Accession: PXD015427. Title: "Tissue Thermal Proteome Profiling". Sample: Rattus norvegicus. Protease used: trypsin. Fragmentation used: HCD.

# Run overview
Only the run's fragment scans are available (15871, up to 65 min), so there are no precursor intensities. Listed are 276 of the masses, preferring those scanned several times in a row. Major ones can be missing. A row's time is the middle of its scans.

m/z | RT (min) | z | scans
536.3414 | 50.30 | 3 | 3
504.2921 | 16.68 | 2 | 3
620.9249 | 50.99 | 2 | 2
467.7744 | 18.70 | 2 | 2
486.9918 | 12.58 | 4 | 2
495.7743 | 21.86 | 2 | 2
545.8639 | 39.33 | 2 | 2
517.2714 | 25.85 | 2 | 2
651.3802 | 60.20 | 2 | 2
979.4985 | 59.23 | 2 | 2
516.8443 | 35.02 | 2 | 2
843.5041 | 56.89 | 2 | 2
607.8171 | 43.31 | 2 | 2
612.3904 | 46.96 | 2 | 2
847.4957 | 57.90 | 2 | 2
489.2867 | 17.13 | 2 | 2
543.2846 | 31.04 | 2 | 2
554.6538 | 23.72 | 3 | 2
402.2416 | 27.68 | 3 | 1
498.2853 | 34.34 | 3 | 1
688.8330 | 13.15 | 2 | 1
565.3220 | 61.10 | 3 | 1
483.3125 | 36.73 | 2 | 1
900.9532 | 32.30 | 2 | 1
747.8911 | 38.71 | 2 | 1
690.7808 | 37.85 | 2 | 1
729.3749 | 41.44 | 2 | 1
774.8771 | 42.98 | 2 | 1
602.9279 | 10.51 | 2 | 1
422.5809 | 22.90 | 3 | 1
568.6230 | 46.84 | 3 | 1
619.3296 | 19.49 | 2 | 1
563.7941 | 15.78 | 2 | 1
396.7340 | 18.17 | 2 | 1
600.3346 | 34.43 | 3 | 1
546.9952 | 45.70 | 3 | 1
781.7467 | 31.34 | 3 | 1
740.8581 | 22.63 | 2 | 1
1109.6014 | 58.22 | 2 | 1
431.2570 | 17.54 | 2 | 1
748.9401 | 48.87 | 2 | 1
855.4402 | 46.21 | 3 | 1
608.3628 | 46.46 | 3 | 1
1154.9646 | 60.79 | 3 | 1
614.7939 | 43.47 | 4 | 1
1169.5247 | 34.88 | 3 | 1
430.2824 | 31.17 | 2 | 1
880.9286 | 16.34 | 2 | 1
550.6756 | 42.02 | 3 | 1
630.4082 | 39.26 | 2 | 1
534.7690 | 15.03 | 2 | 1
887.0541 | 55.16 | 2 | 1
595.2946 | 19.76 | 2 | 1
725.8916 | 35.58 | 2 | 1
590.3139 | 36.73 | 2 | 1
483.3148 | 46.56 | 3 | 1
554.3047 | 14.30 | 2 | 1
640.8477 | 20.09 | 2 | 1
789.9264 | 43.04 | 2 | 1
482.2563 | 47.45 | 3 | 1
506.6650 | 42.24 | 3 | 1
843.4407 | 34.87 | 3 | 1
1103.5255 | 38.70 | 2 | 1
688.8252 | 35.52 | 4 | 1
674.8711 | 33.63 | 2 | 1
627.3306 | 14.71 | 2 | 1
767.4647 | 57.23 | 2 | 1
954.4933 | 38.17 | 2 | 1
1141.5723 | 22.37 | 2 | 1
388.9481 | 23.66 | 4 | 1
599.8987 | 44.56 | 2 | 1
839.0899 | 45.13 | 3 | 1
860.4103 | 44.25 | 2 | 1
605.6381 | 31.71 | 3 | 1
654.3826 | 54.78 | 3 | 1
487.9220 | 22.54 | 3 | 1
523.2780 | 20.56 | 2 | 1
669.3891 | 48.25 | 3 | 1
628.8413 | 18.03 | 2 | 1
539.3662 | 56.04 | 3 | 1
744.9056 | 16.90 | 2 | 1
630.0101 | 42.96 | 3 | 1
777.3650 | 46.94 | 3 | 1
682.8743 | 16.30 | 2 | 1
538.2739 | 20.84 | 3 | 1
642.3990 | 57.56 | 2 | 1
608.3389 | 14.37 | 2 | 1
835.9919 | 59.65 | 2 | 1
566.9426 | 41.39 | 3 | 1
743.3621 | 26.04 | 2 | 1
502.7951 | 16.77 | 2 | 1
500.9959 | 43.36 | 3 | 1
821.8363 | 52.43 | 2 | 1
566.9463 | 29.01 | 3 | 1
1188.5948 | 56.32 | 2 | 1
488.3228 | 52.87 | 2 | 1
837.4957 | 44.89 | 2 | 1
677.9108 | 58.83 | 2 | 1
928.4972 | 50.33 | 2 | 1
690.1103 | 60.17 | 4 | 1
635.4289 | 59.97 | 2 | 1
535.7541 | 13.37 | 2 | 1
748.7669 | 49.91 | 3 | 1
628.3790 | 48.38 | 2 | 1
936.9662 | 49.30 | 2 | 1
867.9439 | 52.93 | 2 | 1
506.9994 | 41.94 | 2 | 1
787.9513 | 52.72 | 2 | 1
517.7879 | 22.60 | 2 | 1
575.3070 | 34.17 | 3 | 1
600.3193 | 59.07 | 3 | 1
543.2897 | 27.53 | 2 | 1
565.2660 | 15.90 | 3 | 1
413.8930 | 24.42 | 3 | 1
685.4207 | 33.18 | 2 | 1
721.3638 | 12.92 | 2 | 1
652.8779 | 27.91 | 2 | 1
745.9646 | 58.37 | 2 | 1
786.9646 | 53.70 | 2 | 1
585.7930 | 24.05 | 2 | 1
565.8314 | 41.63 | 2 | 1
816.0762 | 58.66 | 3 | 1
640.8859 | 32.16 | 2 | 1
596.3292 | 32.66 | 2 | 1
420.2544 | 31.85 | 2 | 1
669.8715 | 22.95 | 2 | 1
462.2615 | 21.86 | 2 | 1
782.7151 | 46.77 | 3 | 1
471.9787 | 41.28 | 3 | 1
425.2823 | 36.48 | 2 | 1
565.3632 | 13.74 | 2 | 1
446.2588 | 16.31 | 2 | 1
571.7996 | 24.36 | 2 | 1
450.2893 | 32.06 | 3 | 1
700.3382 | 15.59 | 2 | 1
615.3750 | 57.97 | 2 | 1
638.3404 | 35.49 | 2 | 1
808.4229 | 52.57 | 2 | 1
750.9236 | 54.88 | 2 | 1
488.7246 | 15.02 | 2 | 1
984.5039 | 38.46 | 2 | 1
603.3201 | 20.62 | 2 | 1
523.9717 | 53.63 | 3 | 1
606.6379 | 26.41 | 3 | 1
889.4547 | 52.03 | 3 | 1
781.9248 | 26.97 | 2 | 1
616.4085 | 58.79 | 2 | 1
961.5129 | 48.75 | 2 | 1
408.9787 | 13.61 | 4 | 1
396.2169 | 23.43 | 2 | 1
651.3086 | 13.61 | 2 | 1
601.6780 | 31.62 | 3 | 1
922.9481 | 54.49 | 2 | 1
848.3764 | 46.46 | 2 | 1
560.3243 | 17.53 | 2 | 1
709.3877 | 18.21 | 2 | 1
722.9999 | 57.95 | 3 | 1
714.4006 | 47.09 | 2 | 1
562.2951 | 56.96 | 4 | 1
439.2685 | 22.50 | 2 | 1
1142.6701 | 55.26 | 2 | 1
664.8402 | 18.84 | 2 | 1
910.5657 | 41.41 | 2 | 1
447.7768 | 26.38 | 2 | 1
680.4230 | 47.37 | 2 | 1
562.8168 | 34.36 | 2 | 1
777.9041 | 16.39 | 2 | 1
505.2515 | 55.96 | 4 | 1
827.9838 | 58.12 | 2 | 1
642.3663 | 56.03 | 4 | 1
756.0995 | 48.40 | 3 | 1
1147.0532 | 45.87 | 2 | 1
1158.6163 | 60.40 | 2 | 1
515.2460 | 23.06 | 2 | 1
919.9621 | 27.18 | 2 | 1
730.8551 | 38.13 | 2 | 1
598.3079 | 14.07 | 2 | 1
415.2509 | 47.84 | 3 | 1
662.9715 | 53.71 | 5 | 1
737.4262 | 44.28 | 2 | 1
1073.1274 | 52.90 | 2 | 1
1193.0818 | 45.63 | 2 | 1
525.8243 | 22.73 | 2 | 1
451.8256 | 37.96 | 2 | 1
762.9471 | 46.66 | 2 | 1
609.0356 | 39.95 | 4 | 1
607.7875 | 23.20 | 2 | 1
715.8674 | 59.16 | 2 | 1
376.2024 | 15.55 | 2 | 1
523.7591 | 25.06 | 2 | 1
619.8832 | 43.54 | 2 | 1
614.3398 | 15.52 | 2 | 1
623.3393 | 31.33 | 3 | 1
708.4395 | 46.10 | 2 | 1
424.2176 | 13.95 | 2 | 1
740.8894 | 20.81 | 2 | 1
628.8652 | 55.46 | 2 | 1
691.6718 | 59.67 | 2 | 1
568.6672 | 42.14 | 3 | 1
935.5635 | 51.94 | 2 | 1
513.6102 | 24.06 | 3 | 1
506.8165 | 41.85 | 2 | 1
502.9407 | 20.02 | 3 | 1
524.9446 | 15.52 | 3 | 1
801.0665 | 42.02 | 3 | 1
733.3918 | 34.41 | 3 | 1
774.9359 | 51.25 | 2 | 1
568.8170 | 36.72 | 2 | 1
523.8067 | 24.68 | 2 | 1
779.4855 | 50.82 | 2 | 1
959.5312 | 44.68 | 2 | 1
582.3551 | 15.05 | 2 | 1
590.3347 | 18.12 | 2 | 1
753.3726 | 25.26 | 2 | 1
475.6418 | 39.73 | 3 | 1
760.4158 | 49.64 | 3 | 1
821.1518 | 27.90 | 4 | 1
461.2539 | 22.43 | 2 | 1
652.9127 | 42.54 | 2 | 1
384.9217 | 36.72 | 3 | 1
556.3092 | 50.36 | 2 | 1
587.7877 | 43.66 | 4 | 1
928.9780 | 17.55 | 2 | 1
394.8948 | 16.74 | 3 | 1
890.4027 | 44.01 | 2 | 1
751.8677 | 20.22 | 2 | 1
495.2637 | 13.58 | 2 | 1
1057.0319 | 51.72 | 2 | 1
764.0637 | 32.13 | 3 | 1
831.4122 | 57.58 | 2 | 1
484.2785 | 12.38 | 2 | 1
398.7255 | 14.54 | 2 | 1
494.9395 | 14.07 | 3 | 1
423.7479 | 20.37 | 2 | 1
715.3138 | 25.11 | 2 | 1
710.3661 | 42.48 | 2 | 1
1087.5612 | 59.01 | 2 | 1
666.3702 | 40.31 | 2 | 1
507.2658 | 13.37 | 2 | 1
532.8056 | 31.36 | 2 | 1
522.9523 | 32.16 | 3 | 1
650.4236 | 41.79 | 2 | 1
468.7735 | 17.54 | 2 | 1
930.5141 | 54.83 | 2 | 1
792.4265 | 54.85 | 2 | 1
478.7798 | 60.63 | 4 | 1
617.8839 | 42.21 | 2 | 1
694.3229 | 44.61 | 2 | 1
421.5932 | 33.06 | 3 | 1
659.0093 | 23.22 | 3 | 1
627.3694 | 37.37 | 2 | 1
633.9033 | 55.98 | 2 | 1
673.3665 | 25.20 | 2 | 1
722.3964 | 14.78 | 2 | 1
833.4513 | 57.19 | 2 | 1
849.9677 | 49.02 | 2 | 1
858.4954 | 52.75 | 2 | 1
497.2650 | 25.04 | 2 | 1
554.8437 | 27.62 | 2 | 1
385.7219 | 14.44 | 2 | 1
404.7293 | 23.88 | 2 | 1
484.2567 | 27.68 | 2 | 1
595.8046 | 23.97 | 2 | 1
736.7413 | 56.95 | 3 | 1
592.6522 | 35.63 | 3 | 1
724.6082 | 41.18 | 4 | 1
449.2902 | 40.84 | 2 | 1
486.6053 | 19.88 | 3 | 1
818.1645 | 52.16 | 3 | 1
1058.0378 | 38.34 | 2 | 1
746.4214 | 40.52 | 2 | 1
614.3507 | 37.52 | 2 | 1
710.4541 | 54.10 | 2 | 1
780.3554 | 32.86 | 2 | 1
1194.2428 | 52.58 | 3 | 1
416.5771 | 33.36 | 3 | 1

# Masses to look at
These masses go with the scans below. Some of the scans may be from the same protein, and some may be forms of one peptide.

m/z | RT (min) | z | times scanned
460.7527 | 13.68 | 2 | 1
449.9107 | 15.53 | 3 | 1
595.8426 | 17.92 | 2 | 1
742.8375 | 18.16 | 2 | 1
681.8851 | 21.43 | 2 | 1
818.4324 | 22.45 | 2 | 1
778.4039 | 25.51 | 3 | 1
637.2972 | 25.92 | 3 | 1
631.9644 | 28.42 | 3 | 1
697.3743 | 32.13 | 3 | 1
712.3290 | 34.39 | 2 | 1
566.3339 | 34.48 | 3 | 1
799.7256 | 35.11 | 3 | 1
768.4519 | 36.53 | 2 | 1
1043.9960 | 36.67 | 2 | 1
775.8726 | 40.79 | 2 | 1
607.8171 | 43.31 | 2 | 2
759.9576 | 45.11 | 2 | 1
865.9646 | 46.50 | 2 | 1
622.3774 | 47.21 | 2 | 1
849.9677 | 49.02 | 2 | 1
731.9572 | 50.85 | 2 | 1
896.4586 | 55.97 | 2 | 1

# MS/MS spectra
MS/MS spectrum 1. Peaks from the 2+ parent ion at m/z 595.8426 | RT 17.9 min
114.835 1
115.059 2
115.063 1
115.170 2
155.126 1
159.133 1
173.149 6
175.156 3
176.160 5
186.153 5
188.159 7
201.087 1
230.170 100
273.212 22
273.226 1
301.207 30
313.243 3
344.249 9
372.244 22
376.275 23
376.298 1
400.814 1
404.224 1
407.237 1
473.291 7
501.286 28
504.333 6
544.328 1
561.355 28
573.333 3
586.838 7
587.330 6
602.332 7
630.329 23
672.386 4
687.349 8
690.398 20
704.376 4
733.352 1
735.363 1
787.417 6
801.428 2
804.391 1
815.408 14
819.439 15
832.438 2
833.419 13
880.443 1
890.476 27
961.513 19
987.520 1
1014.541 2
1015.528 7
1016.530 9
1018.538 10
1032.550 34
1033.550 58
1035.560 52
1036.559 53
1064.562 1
What each peak is:
- y1, 376.275
- y2, 504.333
- y3, 561.355
- y4, 690.398
- y5, 819.439
- y6, 890.476
- b1, 301.207
- b2, 372.244
- b3, 501.286
- b4, 630.329
- b5, 687.349
- b6, 815.408
- y3-NH3, 544.328
- y4-H2O, 672.386
- y5-H2O, 801.428
- a1, 273.212
- a2, 344.249
- a3, 473.291
- a4, 602.332
- a6, 787.417
- precursor-H2O 2+, 586.838
- precursor-NH3 2+, 587.330
- internal AE, 201.087
- tag ion, 230.170
Candidate: [TMT6plex]-AAEEGQK[TMT6plex] [high, 99%]
Protein: CTTNBP2 N-terminal like (Cttnbp2nl, A0ABK0LXY2)

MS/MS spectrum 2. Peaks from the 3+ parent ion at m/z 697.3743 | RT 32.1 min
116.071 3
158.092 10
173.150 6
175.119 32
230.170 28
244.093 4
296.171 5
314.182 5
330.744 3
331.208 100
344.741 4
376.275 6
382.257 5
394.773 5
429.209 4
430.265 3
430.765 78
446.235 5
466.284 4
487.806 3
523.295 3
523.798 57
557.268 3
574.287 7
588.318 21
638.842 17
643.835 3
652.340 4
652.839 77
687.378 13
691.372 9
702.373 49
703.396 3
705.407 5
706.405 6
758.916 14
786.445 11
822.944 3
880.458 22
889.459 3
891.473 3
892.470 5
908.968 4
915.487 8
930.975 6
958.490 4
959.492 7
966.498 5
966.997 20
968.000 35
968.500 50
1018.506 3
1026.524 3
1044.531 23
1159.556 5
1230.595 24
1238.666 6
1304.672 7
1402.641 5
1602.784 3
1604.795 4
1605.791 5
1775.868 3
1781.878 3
What each peak is:
- y1, 175.119
- y3, 331.208
- y4, 446.235
- y6, 687.378
- y7, 786.445
- y8, 915.487
- y9, 1044.531
- y10, 1159.556
- y11, 1230.595
- y13, 1402.641
- b2 2+, 344.741
- b4 2+, 430.765
- b5 2+, 466.284
- b6 2+, 523.798
- b7 2+, 588.318
- b8, 1304.672
- b8 2+, 652.839
- b9 2+, 702.373
- b10 2+, 758.916
- b11 2+, 822.944
- b12 2+, 880.458
- b13 2+, 908.968
- y1-NH3, 158.092
- y3-NH3, 314.182
- y4-NH3, 429.209
- y5-NH3, 557.268
- y9-H2O, 1026.524
- b8-H2O 2+, 643.835
- precursor-H2O 3+, 691.372
- internal QD, 244.093
- tag ion, 230.170
Candidate: [TMT6plex]-TK[TMT6plex]GDADEEVIQDGVR [high, 98%]
Protein: Iron-sulfur cluster assembly 1 homolog, mitochondrial (Isca1, Q80W96)

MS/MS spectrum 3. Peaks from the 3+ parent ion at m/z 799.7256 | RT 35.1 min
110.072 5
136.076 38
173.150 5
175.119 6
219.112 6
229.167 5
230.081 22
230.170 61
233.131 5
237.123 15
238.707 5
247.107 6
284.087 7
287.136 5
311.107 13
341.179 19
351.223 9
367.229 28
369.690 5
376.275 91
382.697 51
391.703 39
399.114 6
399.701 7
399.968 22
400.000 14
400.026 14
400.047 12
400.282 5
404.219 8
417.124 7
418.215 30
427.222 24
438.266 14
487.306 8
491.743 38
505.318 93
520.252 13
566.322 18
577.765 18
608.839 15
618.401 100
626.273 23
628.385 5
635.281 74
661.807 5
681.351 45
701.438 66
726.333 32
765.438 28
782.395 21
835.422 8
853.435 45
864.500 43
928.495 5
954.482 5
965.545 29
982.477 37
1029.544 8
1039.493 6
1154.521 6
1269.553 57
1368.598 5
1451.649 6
What each peak is:
- y1, 376.275
- y2, 505.318
- y3, 618.401
- y4, 765.438
- y5, 928.495
- y6, 1029.544
- b1, 367.229
- b2, 438.266
- b3, 566.322
- b4, 681.351
- b4 2+, 341.179
- b5, 782.395
- b5 2+, 391.703
- b6, 853.435
- b6 2+, 427.222
- b7, 982.477
- b7 2+, 491.743
- b8, 1039.493
- b8 2+, 520.252
- b9, 1154.521
- b9 2+, 577.765
- b10, 1269.553
- b10 2+, 635.281
- y2-H2O, 487.306
- y4-CH4SO, 701.438
- y5-CH4SO, 864.500
- y6-CH4SO, 965.545
- b5-H2O 2+, 382.697
- b6-H2O, 835.422
- b6-H2O 2+, 418.215
- b10-H2O 2+, 626.273
- b12-H2O, 1451.649
- b12-H2O 2+, 726.333
- a7, 954.482
- internal YM[Oxidation], 311.107
- internal EGDD, 417.124
- H immonium, 110.072
- Y immonium, 136.076
- tag ion, 230.170
Candidate: [TMT6plex]-HAQDTAEGDDVTYM[Oxidation]LEK[TMT6plex] [high, 99%]
Protein: CTTNBP2 N-terminal like (Cttnbp2nl, A0ABK0LXY2)

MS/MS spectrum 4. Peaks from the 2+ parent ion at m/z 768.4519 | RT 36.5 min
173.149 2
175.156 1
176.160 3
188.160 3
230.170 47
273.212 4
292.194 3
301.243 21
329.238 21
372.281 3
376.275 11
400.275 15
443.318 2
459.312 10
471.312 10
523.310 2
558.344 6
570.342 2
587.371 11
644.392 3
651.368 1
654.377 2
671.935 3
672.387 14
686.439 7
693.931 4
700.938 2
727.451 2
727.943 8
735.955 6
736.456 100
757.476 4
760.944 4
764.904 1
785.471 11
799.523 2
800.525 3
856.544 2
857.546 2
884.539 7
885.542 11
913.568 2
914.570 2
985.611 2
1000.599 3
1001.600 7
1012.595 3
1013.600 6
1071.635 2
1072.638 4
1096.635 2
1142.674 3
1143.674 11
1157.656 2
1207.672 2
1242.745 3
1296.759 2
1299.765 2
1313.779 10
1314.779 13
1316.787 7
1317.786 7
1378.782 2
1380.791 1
What each peak is:
- y1, 376.275
- y2, 523.310
- y3, 651.368
- b1, 329.238
- b2, 400.275
- b3, 471.312
- b4, 558.344
- b5, 672.387
- b6, 785.471
- b7, 884.539
- b8, 1012.595
- y2-CH4SO, 459.312
- y3-CH4SO, 587.371
- y4-CH4SO, 686.439
- y5-CH4SO, 799.523
- y6-CH4SO, 913.568
- y7-CH4SO, 1000.599
- y8-CH4SO, 1071.635
- y9-CH4SO, 1142.674
- b5-H2O, 654.377
- a1, 301.243
- a2, 372.281
- a3, 443.318
- a5, 644.392
- a6, 757.476
- a7, 856.544
- precursor-CH4SO 2+, 735.955
- tag ion, 230.170
- precursor-CH4SO 2+ 13C, 736.456
- y5-CH4SO 13C, 800.525
- a7 13C, 857.546
- b7 13C, 885.542
- y6-CH4SO 13C, 914.570
- y7-CH4SO 13C, 1001.600
- b8 13C, 1013.600
- y8-CH4SO 13C, 1072.638
- y9-CH4SO 13C, 1143.674
Candidate: [TMT6plex]-VAASNIVQM[Oxidation]K[TMT6plex] with an M+1 precursor [fairly high, 90%]
Protein: Proteasome subunit beta type-2 (Psmb2, P40307)

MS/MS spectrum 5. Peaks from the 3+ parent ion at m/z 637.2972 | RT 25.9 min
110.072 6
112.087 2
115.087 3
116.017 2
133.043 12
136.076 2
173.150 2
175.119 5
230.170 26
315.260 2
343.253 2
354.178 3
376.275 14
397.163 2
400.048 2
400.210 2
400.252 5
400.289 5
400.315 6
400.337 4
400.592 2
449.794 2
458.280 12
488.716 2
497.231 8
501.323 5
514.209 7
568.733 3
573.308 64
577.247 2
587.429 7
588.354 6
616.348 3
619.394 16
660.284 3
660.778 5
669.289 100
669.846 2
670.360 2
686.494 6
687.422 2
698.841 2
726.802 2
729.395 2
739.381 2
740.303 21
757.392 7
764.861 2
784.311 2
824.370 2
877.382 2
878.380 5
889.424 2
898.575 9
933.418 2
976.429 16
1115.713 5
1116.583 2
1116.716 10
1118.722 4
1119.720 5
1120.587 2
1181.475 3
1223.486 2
What each peak is: none
Candidate: not identified

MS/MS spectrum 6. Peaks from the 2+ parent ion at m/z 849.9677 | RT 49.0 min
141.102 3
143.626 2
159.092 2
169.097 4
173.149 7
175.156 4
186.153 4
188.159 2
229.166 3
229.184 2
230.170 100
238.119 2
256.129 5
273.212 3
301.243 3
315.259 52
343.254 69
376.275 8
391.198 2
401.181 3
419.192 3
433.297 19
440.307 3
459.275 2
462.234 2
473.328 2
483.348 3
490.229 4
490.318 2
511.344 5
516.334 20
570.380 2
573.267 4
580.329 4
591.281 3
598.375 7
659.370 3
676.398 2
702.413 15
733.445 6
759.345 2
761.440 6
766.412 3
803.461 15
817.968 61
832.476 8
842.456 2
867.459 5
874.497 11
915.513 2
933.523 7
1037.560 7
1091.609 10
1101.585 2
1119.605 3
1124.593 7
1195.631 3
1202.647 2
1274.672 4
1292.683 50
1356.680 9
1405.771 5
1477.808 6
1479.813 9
What each peak is:
- y1, 376.275
- y2, 433.297
- y3, 580.329
- y4, 766.412
- y5, 867.459
- y10, 1356.680
- b1, 343.254
- b2, 440.307
- b3, 511.344
- b4, 598.375
- b5, 761.440
- b6, 832.476
- b7, 933.523
- b8, 1119.605
- y3-CH4SO, 516.334
- y4-CH4SO, 702.413
- y5-CH4SO, 803.461
- y6-CH4SO, 874.497
- y7-CH4SO, 1037.560
- y8-CH4SO, 1124.593
- y9-CH4SO, 1195.631
- y10-CH4SO, 1292.683
- b7-H2O, 915.513
- b8-H2O, 1101.585
- b9-CH4SO, 1202.647
- a1, 315.259
- a3, 483.348
- a4, 570.380
- a5, 733.445
- a8, 1091.609
- precursor-CH4SO 2+, 817.968
- internal PAS-H2O, 238.119
- internal PAS, 256.129
- internal PASY, 419.192
- internal PASYA, 490.229
- internal PASYAT, 591.281
- W immonium, 159.092
- tag ion, 230.170
Candidate: [TMT6plex]-LPASYATWM[Oxidation]GK[TMT6plex] [high, 99%]
Protein: Xaa-Pro dipeptidase (Pepd, Q5I0D7)

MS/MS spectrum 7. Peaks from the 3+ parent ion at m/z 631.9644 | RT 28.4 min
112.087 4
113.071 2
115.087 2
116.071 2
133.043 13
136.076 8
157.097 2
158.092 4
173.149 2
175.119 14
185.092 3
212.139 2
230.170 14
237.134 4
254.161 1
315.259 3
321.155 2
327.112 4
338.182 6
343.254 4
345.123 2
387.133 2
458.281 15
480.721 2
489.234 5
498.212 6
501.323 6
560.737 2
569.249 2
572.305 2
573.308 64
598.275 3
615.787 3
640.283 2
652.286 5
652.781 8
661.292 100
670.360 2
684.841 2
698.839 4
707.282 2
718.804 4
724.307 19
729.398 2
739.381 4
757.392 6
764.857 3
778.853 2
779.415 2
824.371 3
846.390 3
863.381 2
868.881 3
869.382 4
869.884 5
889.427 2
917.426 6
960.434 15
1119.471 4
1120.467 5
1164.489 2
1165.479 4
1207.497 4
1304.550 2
What each peak is:
- y1, 175.119
- y2, 338.182
- y3, 498.212
- y5, 724.307
- y7 2+, 489.234
- y8 2+, 569.249
- y10 2+, 661.292
- y11 2+, 718.804
- b1, 343.254
- b2, 458.281
- b3, 573.308
- b4, 670.360
- b5, 757.392
- b6, 917.426
- b10 2+, 698.839
- b11 2+, 778.853
- y1-NH3, 158.092
- y2-NH3, 321.155
- y5-NH3, 707.282
- y6-NH3, 863.381
- y7-NH3, 960.434
- y7-NH3 2+, 480.721
- y8-H2O, 1119.471
- y8-NH3, 1120.467
- y8-NH3 2+, 560.737
- y9-NH3, 1207.497
- y10-NH3, 1304.550
- y10-H2O 2+, 652.286
- y10-NH3 2+, 652.781
- b5-H2O, 739.381
- a1, 315.259
- a5, 729.398
- a6, 889.427
- internal PS-CO, 157.097
- internal PS, 185.092
- internal PR, 254.161
- internal PSC[Carbamidomethyl]-H2O, 327.112
- internal PSC[Carbamidomethyl], 345.123
- internal PEC[Carbamidomethyl], 387.133
- internal PSC[Carbamidomethyl]PR, 598.275
- internal PRPEC[Carbamidomethyl], 640.283
- R-NH3 immonium, 112.087
- C(cam) immonium, 133.043
- Y immonium, 136.076
- tag ion, 230.170
Candidate: [TMT6plex]-LDDPSC[Carbamidomethyl]PRPEC[Carbamidomethyl]YR [high, 99%]
Protein: Eukaryotic translation initiation factor 2 subunit 3, X-linked (Eif2s3, P81795)

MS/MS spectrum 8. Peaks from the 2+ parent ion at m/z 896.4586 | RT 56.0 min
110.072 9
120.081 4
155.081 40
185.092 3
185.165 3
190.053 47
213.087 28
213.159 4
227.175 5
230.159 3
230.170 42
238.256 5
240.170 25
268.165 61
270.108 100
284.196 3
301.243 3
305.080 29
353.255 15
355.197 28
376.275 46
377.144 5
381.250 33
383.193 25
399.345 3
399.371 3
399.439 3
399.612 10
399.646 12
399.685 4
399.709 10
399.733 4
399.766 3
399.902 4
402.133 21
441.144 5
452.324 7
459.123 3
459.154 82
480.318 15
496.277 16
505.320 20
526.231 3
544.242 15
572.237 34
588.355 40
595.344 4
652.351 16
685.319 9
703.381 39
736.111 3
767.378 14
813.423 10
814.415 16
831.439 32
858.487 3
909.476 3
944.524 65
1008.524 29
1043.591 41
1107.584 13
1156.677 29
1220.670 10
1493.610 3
What each peak is:
- y1, 376.275
- y2, 505.320
- y3, 652.351
- y4, 767.378
- y6, 1008.524
- y7, 1107.584
- y8, 1220.670
- b1, 190.053
- b2, 305.080
- b3, 402.133
- b4, 459.154
- b5, 572.237
- b6, 685.319
- y3-CH4SO, 588.355
- y4-CH4SO, 703.381
- y5-CH4SO, 831.439
- y6-CH4SO, 944.524
- y7-CH4SO, 1043.591
- y8-CH4SO, 1156.677
- b4-H2O, 441.144
- a5, 544.242
- internal PGL, 268.165
- internal DPG, 270.108
- internal GLL, 284.196
- internal PGLL, 381.250
- internal DPGL, 383.193
- internal PGLLV, 480.318
- tag ion, 230.170
Candidate: [Acetyl]-M[Oxidation]DPGLLVLQDM[Oxidation]EK[TMT6plex] [high, 99%]
Protein: N-acylglucosamine 2-epimerase (Renbp, A6KRT2)

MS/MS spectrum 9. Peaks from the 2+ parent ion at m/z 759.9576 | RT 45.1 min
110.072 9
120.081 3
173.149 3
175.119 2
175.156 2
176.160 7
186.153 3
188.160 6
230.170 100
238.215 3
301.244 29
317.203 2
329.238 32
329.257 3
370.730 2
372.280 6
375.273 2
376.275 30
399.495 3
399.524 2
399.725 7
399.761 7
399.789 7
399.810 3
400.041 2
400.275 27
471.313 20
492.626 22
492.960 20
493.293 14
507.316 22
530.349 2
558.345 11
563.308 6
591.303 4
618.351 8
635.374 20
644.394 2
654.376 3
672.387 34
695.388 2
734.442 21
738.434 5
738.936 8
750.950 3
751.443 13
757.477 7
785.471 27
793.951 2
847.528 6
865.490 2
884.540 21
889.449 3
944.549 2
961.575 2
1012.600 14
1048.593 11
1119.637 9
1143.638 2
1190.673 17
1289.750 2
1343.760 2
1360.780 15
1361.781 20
What each peak is:
- y1, 376.275
- y2, 507.316
- y3, 635.374
- y4, 734.442
- y5, 847.528
- y6, 961.575
- y7, 1048.593
- y8, 1119.637
- y9, 1190.673
- b1, 329.238
- b2, 400.275
- b3, 471.313
- b4, 558.345
- b5, 672.387
- b6, 785.471
- b7, 884.540
- b8, 1012.600
- b9, 1143.638
- y3-NH3, 618.351
- y6-NH3, 944.549
- b5-H2O, 654.376
- a1, 301.244
- a2, 372.280
- a4, 530.349
- a5, 644.394
- a6, 757.477
- precursor-H2O 2+, 750.950
- precursor-NH3 2+, 751.443
- tag ion, 230.170
Candidate: [TMT6plex]-VAASNIVQMK[TMT6plex] [high, 99%]
Protein: Proteasome subunit beta type-2 (Psmb2, P40307)

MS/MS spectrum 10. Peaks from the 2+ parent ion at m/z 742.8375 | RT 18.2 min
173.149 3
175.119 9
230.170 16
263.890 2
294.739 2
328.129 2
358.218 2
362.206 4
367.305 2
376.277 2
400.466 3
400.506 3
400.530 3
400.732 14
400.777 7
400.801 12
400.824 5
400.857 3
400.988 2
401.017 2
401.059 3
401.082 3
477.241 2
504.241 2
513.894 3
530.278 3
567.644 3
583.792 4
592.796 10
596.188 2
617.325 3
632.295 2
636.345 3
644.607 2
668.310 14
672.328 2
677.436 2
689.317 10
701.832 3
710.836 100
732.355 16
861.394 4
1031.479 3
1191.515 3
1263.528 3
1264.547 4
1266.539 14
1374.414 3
What each peak is:
- y1, 175.119
- y4, 477.241
- b3, 504.241
- b4, 617.325
- b5, 732.355
- b6, 861.394
- y6-CH4SO, 689.317
- y10-CH4SO, 1031.479
- a1, 362.206
- precursor-CH4SO 2+, 710.836
- tag ion, 230.170
Candidate: [TMT6plex]-C[Carbamidomethyl]GGIDEM[Oxidation]QSSR [fairly high, 90%]
Protein: Zinc finger protein 148 (Znf148, Q62806)

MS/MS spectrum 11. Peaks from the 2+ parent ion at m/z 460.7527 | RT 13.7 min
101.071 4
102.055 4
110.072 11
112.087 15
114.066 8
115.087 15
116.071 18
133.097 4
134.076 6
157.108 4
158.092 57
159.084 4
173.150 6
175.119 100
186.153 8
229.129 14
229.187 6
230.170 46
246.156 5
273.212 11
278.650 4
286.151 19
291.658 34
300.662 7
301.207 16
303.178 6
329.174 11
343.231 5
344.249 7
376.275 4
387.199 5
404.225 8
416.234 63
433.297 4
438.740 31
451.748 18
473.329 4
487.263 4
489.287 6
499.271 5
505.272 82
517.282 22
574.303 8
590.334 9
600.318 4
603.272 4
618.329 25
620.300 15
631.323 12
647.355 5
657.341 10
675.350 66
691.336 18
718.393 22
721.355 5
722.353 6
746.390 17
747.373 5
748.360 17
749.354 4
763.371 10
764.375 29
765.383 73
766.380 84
What each peak is:
- y1, 175.119
- y2, 246.156
- y3, 303.178
- y4, 404.225
- y5, 505.272
- y6, 620.300
- b1, 301.207
- b2, 416.234
- b3, 517.282
- b4, 618.329
- b5, 675.350
- b6, 746.390
- y1-H2O, 157.108
- y1-NH3, 158.092
- y2-NH3, 229.129
- y3-NH3, 286.151
- y4-NH3, 387.199
- y5-H2O, 487.263
- y6-NH3, 603.272
- b3-H2O, 499.271
- b4-H2O, 600.318
- b5-H2O, 657.341
- a1, 273.212
- a3, 489.287
- a4, 590.334
- a5, 647.355
- a6, 718.393
- precursor-H2O 2+, 451.748
- R-NH3 immonium, 112.087
- tag ion, 230.170
Candidate: [TMT6plex]-ADTTGAR [high, 99%]
Protein: Adenylosuccinate synthetase (Adss1, A0A8I6G9X7)

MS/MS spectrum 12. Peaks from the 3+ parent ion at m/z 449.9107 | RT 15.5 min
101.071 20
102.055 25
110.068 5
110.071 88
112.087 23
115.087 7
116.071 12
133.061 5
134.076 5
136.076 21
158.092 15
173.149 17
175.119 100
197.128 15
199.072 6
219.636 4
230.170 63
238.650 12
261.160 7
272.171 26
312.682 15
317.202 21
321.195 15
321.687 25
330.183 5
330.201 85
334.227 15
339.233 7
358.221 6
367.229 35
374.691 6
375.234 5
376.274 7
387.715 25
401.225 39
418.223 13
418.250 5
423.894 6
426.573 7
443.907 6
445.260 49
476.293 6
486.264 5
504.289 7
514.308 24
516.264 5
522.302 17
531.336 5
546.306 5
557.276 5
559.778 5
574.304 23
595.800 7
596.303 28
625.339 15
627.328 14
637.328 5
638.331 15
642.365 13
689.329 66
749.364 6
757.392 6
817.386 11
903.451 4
What each peak is:
- y1, 175.119
- y3, 418.250
- y4, 531.336
- y5 2+, 330.201
- y6 2+, 387.715
- y8 2+, 516.264
- b1, 317.202
- b2, 445.260
- b3, 574.304
- b4, 689.329
- b5, 817.386
- y1-NH3, 158.092
- y3-NH3, 401.225
- y4-NH3, 514.308
- y5-NH3, 642.365
- y5-H2O 2+, 321.195
- y5-NH3 2+, 321.687
- y6-NH3, 757.392
- b3-NH3, 557.276
- a3, 546.306
- precursor-H2O 3+, 443.907
- Q immonium, 101.071
- E immonium, 102.055
- R-NH3 immonium, 112.087
- tag ion, 230.170
Candidate: [TMT6plex]-SQEDQLSRR [high, 99%]
Protein: Charged multivesicular body protein 1A (Chmp1a, A0A8I6GLB8)

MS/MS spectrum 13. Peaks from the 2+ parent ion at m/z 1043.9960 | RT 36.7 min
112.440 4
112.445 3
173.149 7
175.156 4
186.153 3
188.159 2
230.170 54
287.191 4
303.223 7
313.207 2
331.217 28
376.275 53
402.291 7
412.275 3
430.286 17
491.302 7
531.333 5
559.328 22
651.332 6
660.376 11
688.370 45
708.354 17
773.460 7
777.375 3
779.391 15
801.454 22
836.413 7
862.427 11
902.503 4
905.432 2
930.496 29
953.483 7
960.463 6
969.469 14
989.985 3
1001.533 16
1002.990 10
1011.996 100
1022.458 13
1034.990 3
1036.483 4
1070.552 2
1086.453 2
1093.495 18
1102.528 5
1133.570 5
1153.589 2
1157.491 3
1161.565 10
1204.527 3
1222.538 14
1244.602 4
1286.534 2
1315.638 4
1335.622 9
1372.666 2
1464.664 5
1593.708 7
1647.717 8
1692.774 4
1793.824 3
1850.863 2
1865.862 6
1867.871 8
What each peak is:
- y1, 376.275
- y2, 491.302
- y3, 651.332
- y4, 708.354
- y5, 779.391
- y7, 1086.453
- y8, 1157.491
- y9, 1286.534
- b1, 331.217
- b2, 430.286
- b3, 559.328
- b4, 688.370
- b5, 801.454
- b6, 930.496
- b7, 1001.533
- b8, 1161.565
- y6-CH4SO, 862.427
- y7-CH4SO, 1022.458
- y8-CH4SO, 1093.495
- y9-CH4SO, 1222.538
- y10-CH4SO, 1335.622
- y11-CH4SO, 1464.664
- y12-CH4SO, 1593.708
- y13-CH4SO, 1692.774
- b2-H2O, 412.275
- b9-CH4SO, 1244.602
- b10-CH4SO, 1315.638
- b11-CH4SO, 1372.666
- b13-CH4SO, 1647.717
- a1, 303.223
- a2, 402.291
- a3, 531.333
- a4, 660.376
- a5, 773.460
- a6, 902.503
- a8, 1133.570
- precursor-CH4SO 2+, 1011.996
- precursor-H2O 2+, 1034.990
- tag ion, 230.170
Candidate: [TMT6plex]-TVEEIEAC[Carbamidomethyl]M[Oxidation]AGC[Carbamidomethyl]DK[TMT6plex] [high, 99%]
Protein: Xaa-Pro dipeptidase (Pepd, Q5I0D7)

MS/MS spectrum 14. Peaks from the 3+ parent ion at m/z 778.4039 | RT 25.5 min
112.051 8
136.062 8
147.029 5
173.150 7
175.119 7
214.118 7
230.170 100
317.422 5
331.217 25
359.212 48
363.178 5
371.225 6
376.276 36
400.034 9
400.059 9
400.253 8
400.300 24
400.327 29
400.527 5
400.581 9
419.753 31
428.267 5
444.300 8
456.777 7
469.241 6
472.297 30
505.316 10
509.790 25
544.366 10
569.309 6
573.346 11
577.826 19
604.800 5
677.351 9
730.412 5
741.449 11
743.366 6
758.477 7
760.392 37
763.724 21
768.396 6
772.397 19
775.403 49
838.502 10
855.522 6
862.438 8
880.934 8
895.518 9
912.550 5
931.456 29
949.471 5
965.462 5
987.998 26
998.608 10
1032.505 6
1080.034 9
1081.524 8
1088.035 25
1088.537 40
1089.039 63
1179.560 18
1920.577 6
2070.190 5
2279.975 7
What each peak is:
- y1, 376.276
- y2, 505.316
- y3 2+, 331.217
- y4, 758.477
- y5, 855.522
- y5 2+, 428.267
- y6, 912.550
- y6 2+, 456.777
- y8 2+, 577.826
- y14 2+, 880.934
- y15 2+, 931.456
- y16 2+, 987.998
- b1, 359.212
- b2, 472.297
- b3, 573.346
- b5, 775.403
- b6, 862.438
- b7, 949.471
- b9, 1179.560
- y4-NH3, 741.449
- y4-NH3 2+, 371.225
- y5-NH3, 838.502
- y5-NH3 2+, 419.753
- y6-NH3, 895.518
- y8-NH3 2+, 569.309
- b8-H2O, 1032.505
- a2, 444.300
- precursor-H2O 3+, 772.397
- tag ion, 230.170
Candidate: [TMT6plex]-ELTSDSSTENQGPPREK[TMT6plex] [high, 99%]
Protein: CTTNBP2 N-terminal like (Cttnbp2nl, A0ABK0LXY2)

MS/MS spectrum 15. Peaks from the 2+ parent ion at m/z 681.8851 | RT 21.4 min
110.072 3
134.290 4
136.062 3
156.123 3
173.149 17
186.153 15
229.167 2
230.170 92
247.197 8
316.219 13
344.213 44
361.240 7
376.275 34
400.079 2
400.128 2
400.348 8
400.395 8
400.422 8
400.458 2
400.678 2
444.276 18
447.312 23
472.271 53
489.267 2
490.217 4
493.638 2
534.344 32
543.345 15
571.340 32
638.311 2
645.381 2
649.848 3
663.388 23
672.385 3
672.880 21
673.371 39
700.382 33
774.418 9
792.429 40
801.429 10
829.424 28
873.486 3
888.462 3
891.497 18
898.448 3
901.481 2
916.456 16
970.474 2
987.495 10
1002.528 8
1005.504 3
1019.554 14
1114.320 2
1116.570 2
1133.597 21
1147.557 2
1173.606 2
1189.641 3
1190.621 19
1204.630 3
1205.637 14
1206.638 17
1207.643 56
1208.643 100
What each peak is:
- y1, 376.275
- y2, 447.312
- y3, 534.344
- y4, 663.388
- y5, 792.429
- y6, 891.497
- y7, 1019.554
- b1, 344.213
- b2, 472.271
- b3, 571.340
- b4, 700.382
- b5, 829.424
- b6, 916.456
- b7, 987.495
- y4-H2O, 645.381
- y5-H2O, 774.418
- y6-H2O, 873.486
- y7-NH3, 1002.528
- b6-H2O, 898.448
- b7-NH3, 970.474
- a1, 316.219
- a2, 444.276
- a3, 543.345
- a4, 672.385
- a5, 801.429
- a6, 888.462
- precursor-H2O 2+, 672.880
- precursor-NH3 2+, 673.371
- tag ion, 230.170
Candidate: [TMT6plex]-NQVEESAK[TMT6plex] [high, 99%]
Protein: Sarcolemmal membrane-associated protein (Slmap, P0C219)

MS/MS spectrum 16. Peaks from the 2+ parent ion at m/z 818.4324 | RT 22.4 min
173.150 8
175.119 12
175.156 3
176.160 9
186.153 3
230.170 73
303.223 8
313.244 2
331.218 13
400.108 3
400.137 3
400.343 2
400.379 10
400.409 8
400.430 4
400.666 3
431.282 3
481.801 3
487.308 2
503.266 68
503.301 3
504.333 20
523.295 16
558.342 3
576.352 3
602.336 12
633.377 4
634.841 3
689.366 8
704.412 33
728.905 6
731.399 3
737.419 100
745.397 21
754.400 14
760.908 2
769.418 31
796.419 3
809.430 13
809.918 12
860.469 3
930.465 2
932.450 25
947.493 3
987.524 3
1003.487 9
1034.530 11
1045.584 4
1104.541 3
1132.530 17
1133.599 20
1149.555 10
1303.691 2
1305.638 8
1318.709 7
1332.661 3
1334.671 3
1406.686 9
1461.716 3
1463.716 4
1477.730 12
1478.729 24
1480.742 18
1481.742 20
What each peak is:
- y2, 504.333
- y3, 633.377
- y4, 704.412
- y6, 947.493
- y7, 1034.530
- y8, 1133.599
- y10, 1305.638
- b1, 331.218
- b3, 503.266
- b4, 602.336
- b5, 689.366
- b7, 932.450
- b8, 1003.487
- b9, 1132.530
- b10 2+, 745.397
- y2-NH3, 487.308
- y6-NH3, 930.465
- a1, 303.223
- a9, 1104.541
- precursor-H2O 2+, 809.430
- precursor-NH3 2+, 809.918
- internal AEK[TMT6plex], 558.342
- tag ion, 230.170
Candidate: [TMT6plex]-TGDVSQDAEK[TMT6plex]Q [high, 99%]
Protein: Afamin (Afm, P36953)

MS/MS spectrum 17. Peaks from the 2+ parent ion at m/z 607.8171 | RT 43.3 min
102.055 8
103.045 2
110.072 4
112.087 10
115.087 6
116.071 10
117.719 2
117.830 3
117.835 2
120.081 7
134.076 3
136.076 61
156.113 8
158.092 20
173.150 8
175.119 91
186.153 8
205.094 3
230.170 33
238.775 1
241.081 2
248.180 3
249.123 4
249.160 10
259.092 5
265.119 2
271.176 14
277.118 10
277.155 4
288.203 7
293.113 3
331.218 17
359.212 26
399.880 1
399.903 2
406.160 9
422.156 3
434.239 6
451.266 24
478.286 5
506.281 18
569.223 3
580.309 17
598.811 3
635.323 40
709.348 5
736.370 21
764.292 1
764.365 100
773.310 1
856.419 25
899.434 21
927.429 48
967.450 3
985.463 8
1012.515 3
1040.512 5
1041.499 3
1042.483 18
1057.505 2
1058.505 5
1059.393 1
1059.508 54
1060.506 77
What each peak is:
- y1, 175.119
- y2, 288.203
- y3, 451.266
- y4, 580.309
- y5, 709.348
- y6, 856.419
- b1, 359.212
- b2, 506.281
- b3, 635.323
- b4, 764.365
- b5, 927.429
- b6, 1040.512
- y1-NH3, 158.092
- y2-NH3, 271.176
- y3-NH3, 434.239
- a1, 331.218
- a2, 478.286
- a4, 736.370
- a5, 899.434
- a6, 1012.515
- precursor-H2O 2+, 598.811
- internal EE-H2O, 241.081
- internal FE-CO, 249.123
- internal YI-CO, 249.160
- internal EE, 259.092
- internal EY-CO, 265.119
- internal FE, 277.118
- internal YI, 277.155
- internal EY, 293.113
- internal FEE, 406.160
- internal EEY, 422.156
- internal FEEY, 569.223
- E immonium, 102.055
- R-NH3 immonium, 112.087
- F immonium, 120.081
- Y immonium, 136.076
- tag ion, 230.170
Candidate: [TMT6plex]-EFEEYIR [high, 99%]
Protein: Transcription elongation regulator 1 (Tcerg1, A0ABK0LU61)

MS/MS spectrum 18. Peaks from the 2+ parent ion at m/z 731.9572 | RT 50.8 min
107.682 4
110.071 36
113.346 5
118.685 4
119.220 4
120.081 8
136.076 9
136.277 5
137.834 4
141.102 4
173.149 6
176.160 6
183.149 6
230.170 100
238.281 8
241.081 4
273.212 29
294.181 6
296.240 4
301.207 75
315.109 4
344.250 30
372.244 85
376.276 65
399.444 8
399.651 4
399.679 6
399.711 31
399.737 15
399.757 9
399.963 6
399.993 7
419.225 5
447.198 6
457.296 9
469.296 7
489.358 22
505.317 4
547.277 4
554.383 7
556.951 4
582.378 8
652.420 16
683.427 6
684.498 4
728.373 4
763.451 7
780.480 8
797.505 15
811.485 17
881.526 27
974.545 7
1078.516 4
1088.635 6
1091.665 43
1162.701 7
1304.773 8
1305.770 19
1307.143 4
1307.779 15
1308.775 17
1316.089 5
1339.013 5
What each peak is:
- y1, 376.276
- y2, 489.358
- y3, 652.420
- y4, 780.480
- y5, 881.526
- y7, 1091.665
- y8, 1162.701
- b1, 301.207
- b2, 372.244
- b3, 469.296
- b4, 582.378
- b5, 683.427
- b6, 811.485
- b7, 974.545
- y4-NH3, 763.451
- a1, 273.212
- a2, 344.250
- a4, 554.383
- Y immonium, 136.076
- tag ion, 230.170
Candidate: [TMT6plex]-AAPITQYLK[TMT6plex] [high, 99%]
Protein: Afamin (Afm, P36953)

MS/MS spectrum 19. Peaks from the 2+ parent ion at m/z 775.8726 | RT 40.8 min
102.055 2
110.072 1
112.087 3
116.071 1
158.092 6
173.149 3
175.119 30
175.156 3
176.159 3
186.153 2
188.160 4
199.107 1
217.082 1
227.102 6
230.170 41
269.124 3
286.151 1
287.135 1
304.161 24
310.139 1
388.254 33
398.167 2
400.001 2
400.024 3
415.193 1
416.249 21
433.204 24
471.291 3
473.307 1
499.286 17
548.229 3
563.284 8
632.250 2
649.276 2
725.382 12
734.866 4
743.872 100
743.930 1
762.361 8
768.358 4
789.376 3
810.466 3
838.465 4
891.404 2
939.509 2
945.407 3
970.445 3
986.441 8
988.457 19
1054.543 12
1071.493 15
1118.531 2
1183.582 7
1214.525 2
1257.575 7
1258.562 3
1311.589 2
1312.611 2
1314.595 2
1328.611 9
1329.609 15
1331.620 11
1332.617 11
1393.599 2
What each peak is:
- y1, 175.119
- y2, 304.161
- y3, 433.204
- y4, 548.229
- y5, 649.276
- y6, 762.361
- y7, 891.404
- y8, 988.457
- b1, 416.249
- b2, 563.284
- b4, 789.376
- b7, 1118.531
- y1-NH3, 158.092
- y2-H2O, 286.151
- y2-NH3, 287.135
- y3-H2O, 415.193
- y5-NH3, 632.250
- y8-H2O, 970.445
- y9-CH4SO, 1071.493
- b2-CH4SO, 499.286
- b4-CH4SO, 725.382
- b5-CH4SO, 838.465
- b6-CH4SO, 939.509
- b7-CH4SO, 1054.543
- b8-CH4SO, 1183.582
- a1, 388.254
- precursor-CH4SO 2+, 743.872
- E immonium, 102.055
- R-NH3 immonium, 112.087
- tag ion, 230.170
Candidate: [TMT6plex]-WM[Oxidation]PEITDEER [high, 99%]
Protein: Afamin (Afm, P36953)

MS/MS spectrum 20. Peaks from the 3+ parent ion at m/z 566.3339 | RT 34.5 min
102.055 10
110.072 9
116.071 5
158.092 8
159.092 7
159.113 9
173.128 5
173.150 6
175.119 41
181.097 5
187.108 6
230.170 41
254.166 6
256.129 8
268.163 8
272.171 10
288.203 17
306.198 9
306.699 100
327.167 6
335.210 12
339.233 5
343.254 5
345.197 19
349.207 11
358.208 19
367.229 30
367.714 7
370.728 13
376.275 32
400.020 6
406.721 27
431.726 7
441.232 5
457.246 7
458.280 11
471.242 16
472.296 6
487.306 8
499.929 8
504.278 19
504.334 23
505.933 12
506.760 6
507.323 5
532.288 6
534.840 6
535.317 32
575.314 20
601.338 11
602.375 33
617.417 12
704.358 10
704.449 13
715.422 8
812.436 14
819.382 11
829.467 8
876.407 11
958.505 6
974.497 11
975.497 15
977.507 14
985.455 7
What each peak is:
- y1, 376.275
- y2, 504.334
- y3, 617.417
- y4, 704.449
- b1, 367.229
- b3, 535.317
- b3 2+, 268.163
- y2-NH3, 487.306
- b5-H2O 2+, 358.208
- b6-H2O 2+, 431.726
- a1, 339.233
- a3, 507.323
- H immonium, 110.072
- tag ion, 230.170
Candidate: [TMT6plex]-HPAPTM[Oxidation]LSIQK[TMT6plex] [high, 99%]
Protein: Transcription elongation regulator 1 (Tcerg1, A0ABK0LU61)

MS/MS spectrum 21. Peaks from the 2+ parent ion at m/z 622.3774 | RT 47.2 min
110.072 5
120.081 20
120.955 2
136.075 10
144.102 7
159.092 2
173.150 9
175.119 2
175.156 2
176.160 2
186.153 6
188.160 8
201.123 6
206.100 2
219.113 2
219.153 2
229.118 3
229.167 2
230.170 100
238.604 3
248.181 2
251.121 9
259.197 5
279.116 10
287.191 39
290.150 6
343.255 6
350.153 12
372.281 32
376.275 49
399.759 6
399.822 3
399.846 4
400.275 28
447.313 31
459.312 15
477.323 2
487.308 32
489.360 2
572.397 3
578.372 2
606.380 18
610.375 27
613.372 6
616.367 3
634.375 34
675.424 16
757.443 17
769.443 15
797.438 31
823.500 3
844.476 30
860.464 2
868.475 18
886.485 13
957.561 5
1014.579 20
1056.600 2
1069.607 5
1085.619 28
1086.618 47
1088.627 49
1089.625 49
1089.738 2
What each peak is:
- y1, 376.275
- y2, 447.313
- y3, 610.375
- y4, 757.443
- y5, 844.476
- y6, 957.561
- b1, 287.191
- b2, 400.275
- b3, 487.308
- b4, 634.375
- b5, 797.438
- b6, 868.475
- b4-H2O, 616.367
- a1, 259.197
- a2, 372.281
- a3, 459.312
- a4, 606.380
- a5, 769.443
- precursor-H2O 2+, 613.372
- internal LS, 201.123
- F immonium, 120.081
- Y immonium, 136.075
- tag ion, 230.170
Candidate: [TMT6plex]-GLSFYAK[TMT6plex] [high, 99%]
Protein: Alpha-1-acid glycoprotein (Orm1, P02764)

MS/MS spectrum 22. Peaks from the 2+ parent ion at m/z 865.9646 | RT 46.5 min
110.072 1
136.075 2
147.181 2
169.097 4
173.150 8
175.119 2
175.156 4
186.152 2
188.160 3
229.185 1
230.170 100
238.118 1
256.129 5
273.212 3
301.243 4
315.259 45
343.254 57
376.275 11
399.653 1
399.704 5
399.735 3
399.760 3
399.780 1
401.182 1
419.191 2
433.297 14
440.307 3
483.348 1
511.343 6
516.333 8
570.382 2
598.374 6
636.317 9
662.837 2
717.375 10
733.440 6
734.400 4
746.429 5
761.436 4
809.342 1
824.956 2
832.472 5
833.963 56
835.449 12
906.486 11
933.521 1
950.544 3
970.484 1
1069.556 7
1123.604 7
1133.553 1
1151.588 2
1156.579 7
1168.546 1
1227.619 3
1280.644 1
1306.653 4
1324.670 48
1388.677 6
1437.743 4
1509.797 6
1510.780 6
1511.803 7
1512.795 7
Against scan 6, this peptide measures about 31.99 Da heavier. Recurring here: scan 6's b2, b3, b4, b5, b6, b7, y1 and y2. Moved by the same mass: that scan's b8 to 1151.588, y10 to 1388.677.
What each peak is:
- y1, 376.275
- y2, 433.297
- y6, 970.484
- y7, 1133.553
- y10, 1388.677
- b1, 343.254
- b2, 440.307
- b3, 511.343
- b4, 598.374
- b5, 761.436
- b6, 832.472
- b7, 933.521
- b8, 1151.588
- y3-CH4SO, 516.333
- y4-CH4SO, 734.400
- y5-CH4SO, 835.449
- y6-CH4SO, 906.486
- y7-CH4SO, 1069.556
- y8-CH4SO, 1156.579
- y9-CH4SO, 1227.619
- y10-CH4SO, 1324.670
- a1, 315.259
- a3, 483.348
- a4, 570.382
- a5, 733.440
- precursor-CH4SO 2+, 833.963
- internal PAS-H2O, 238.118
- internal PAS, 256.129
- internal PASY, 419.191
- Y immonium, 136.075
- tag ion, 230.170
Candidate: [TMT6plex]-LPASYATW[Dioxidation]M[Oxidation]GK[TMT6plex] [fairly high, 90%]
Protein: Xaa-Pro dipeptidase (Pepd, Q5I0D7)

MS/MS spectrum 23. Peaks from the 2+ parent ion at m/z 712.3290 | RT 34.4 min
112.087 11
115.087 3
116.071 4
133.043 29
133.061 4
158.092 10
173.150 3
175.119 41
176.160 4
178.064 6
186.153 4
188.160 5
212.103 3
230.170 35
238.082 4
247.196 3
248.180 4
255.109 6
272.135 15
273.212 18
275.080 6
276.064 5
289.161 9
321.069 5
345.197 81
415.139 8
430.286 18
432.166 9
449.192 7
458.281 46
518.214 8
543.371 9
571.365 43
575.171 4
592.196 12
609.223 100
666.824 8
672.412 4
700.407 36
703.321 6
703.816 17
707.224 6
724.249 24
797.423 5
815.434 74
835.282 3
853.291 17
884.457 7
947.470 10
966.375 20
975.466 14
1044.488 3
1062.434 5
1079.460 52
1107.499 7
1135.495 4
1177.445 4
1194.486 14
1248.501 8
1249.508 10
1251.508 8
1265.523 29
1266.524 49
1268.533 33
What each peak is:
- y1, 175.119
- y2, 289.161
- y3, 449.192
- y4, 609.223
- y5, 724.249
- y6, 853.291
- y7, 966.375
- y8, 1079.460
- b1, 345.197
- b2, 458.281
- b3, 571.365
- b4, 700.407
- b5, 815.434
- b6, 975.466
- b7, 1135.495
- y1-NH3, 158.092
- y2-NH3, 272.135
- y3-NH3, 432.166
- y4-NH3, 592.196
- y5-NH3, 707.224
- y6-H2O, 835.282
- y8-NH3, 1062.434
- b5-H2O, 797.423
- a2, 430.286
- a3, 543.371
- a4, 672.412
- a6, 947.470
- a7, 1107.499
- precursor-H2O 2+, 703.321
- precursor-NH3 2+, 703.816
- internal C[Carbamidomethyl]N, 275.080
- internal DC[Carbamidomethyl], 276.064
- internal C[Carbamidomethyl]C[Carbamidomethyl], 321.069
- R-NH3 immonium, 112.087
- C(cam) immonium, 133.043
- tag ion, 230.170
Candidate: [TMT6plex]-DLLEDC[Carbamidomethyl]C[Carbamidomethyl]NR [high, 99%]
Protein: Afamin (Afm, P36953)

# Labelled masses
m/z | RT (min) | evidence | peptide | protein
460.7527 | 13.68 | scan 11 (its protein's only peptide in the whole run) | [TMT6plex]-ADTTGAR | Adss1 (rests on one peptide)
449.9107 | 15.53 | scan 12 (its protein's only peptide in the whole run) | [TMT6plex]-SQEDQLSRR | Chmp1a (rests on one peptide)
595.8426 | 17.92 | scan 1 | [TMT6plex]-AAEEGQK[TMT6plex] | Cttnbp2nl
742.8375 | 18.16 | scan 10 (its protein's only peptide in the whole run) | [TMT6plex]-C[Carbamidomethyl]GGIDEM[Oxidation]QSSR | Znf148 (rests on one peptide)
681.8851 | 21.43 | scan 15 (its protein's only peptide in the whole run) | [TMT6plex]-NQVEESAK[TMT6plex] | Slmap (rests on one peptide)
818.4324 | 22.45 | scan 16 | [TMT6plex]-TGDVSQDAEK[TMT6plex]Q | Afm
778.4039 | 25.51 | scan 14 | [TMT6plex]-ELTSDSSTENQGPPREK[TMT6plex] | Cttnbp2nl
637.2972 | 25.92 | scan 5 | not assigned | -
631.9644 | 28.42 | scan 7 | [TMT6plex]-LDDPSC[Carbamidomethyl]PRPEC[Carbamidomethyl]YR | Eif2s3
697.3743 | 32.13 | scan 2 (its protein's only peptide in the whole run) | [TMT6plex]-TK[TMT6plex]GDADEEVIQDGVR | Isca1 (rests on one peptide)
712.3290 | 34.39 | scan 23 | [TMT6plex]-DLLEDC[Carbamidomethyl]C[Carbamidomethyl]NR | Afm
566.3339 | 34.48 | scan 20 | [TMT6plex]-HPAPTM[Oxidation]LSIQK[TMT6plex] | Tcerg1
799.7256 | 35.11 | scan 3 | [TMT6plex]-HAQDTAEGDDVTYM[Oxidation]LEK[TMT6plex] | Cttnbp2nl
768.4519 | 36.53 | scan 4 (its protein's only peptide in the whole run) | [TMT6plex]-VAASNIVQM[Oxidation]K[TMT6plex] with an M+1 precursor | Psmb2 (rests on one peptide)
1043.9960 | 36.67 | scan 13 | [TMT6plex]-TVEEIEAC[Carbamidomethyl]M[Oxidation]AGC[Carbamidomethyl]DK[TMT6plex] | Pepd
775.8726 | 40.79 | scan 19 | [TMT6plex]-WM[Oxidation]PEITDEER | Afm
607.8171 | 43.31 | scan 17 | [TMT6plex]-EFEEYIR | Tcerg1
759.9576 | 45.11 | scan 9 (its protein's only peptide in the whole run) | [TMT6plex]-VAASNIVQMK[TMT6plex] | Psmb2 (rests on one peptide)
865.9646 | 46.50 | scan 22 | [TMT6plex]-LPASYATW[Dioxidation]M[Oxidation]GK[TMT6plex] | Pepd
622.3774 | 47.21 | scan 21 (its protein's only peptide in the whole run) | [TMT6plex]-GLSFYAK[TMT6plex] | Orm1 (rests on one peptide)
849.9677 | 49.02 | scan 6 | [TMT6plex]-LPASYATWM[Oxidation]GK[TMT6plex] | Pepd
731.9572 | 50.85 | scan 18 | [TMT6plex]-AAPITQYLK[TMT6plex] | Afm
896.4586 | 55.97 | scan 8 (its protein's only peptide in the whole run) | [Acetyl]-M[Oxidation]DPGLLVLQDM[Oxidation]EK[TMT6plex] | Renbp (rests on one peptide)

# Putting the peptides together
- Scans 1, 3 and 14: 3 peptides of CTTNBP2 N-terminal like (Cttnbp2nl, A0ABK0LXY2). These scans cover residues 160-176, 231-237 and 399-415 of its 676 residues.
- Scans 6, 13 and 22: 2 peptides of Xaa-Pro dipeptidase (Pepd, Q5I0D7). These scans cover residues 100-110 and 471-484 of its 492 residues.
- Scans 16, 18, 19 and 23: 4 peptides of Afamin (Afm, P36953). These scans cover residues 206-214, 379-387, 557-566 and 597-607 of its 608 residues.
- Scans 17 and 20: 2 peptides of Transcription elongation regulator 1 (Tcerg1, A0ABK0LU61). These scans cover residues 600-610 and 1014-1020 of its 1109 residues.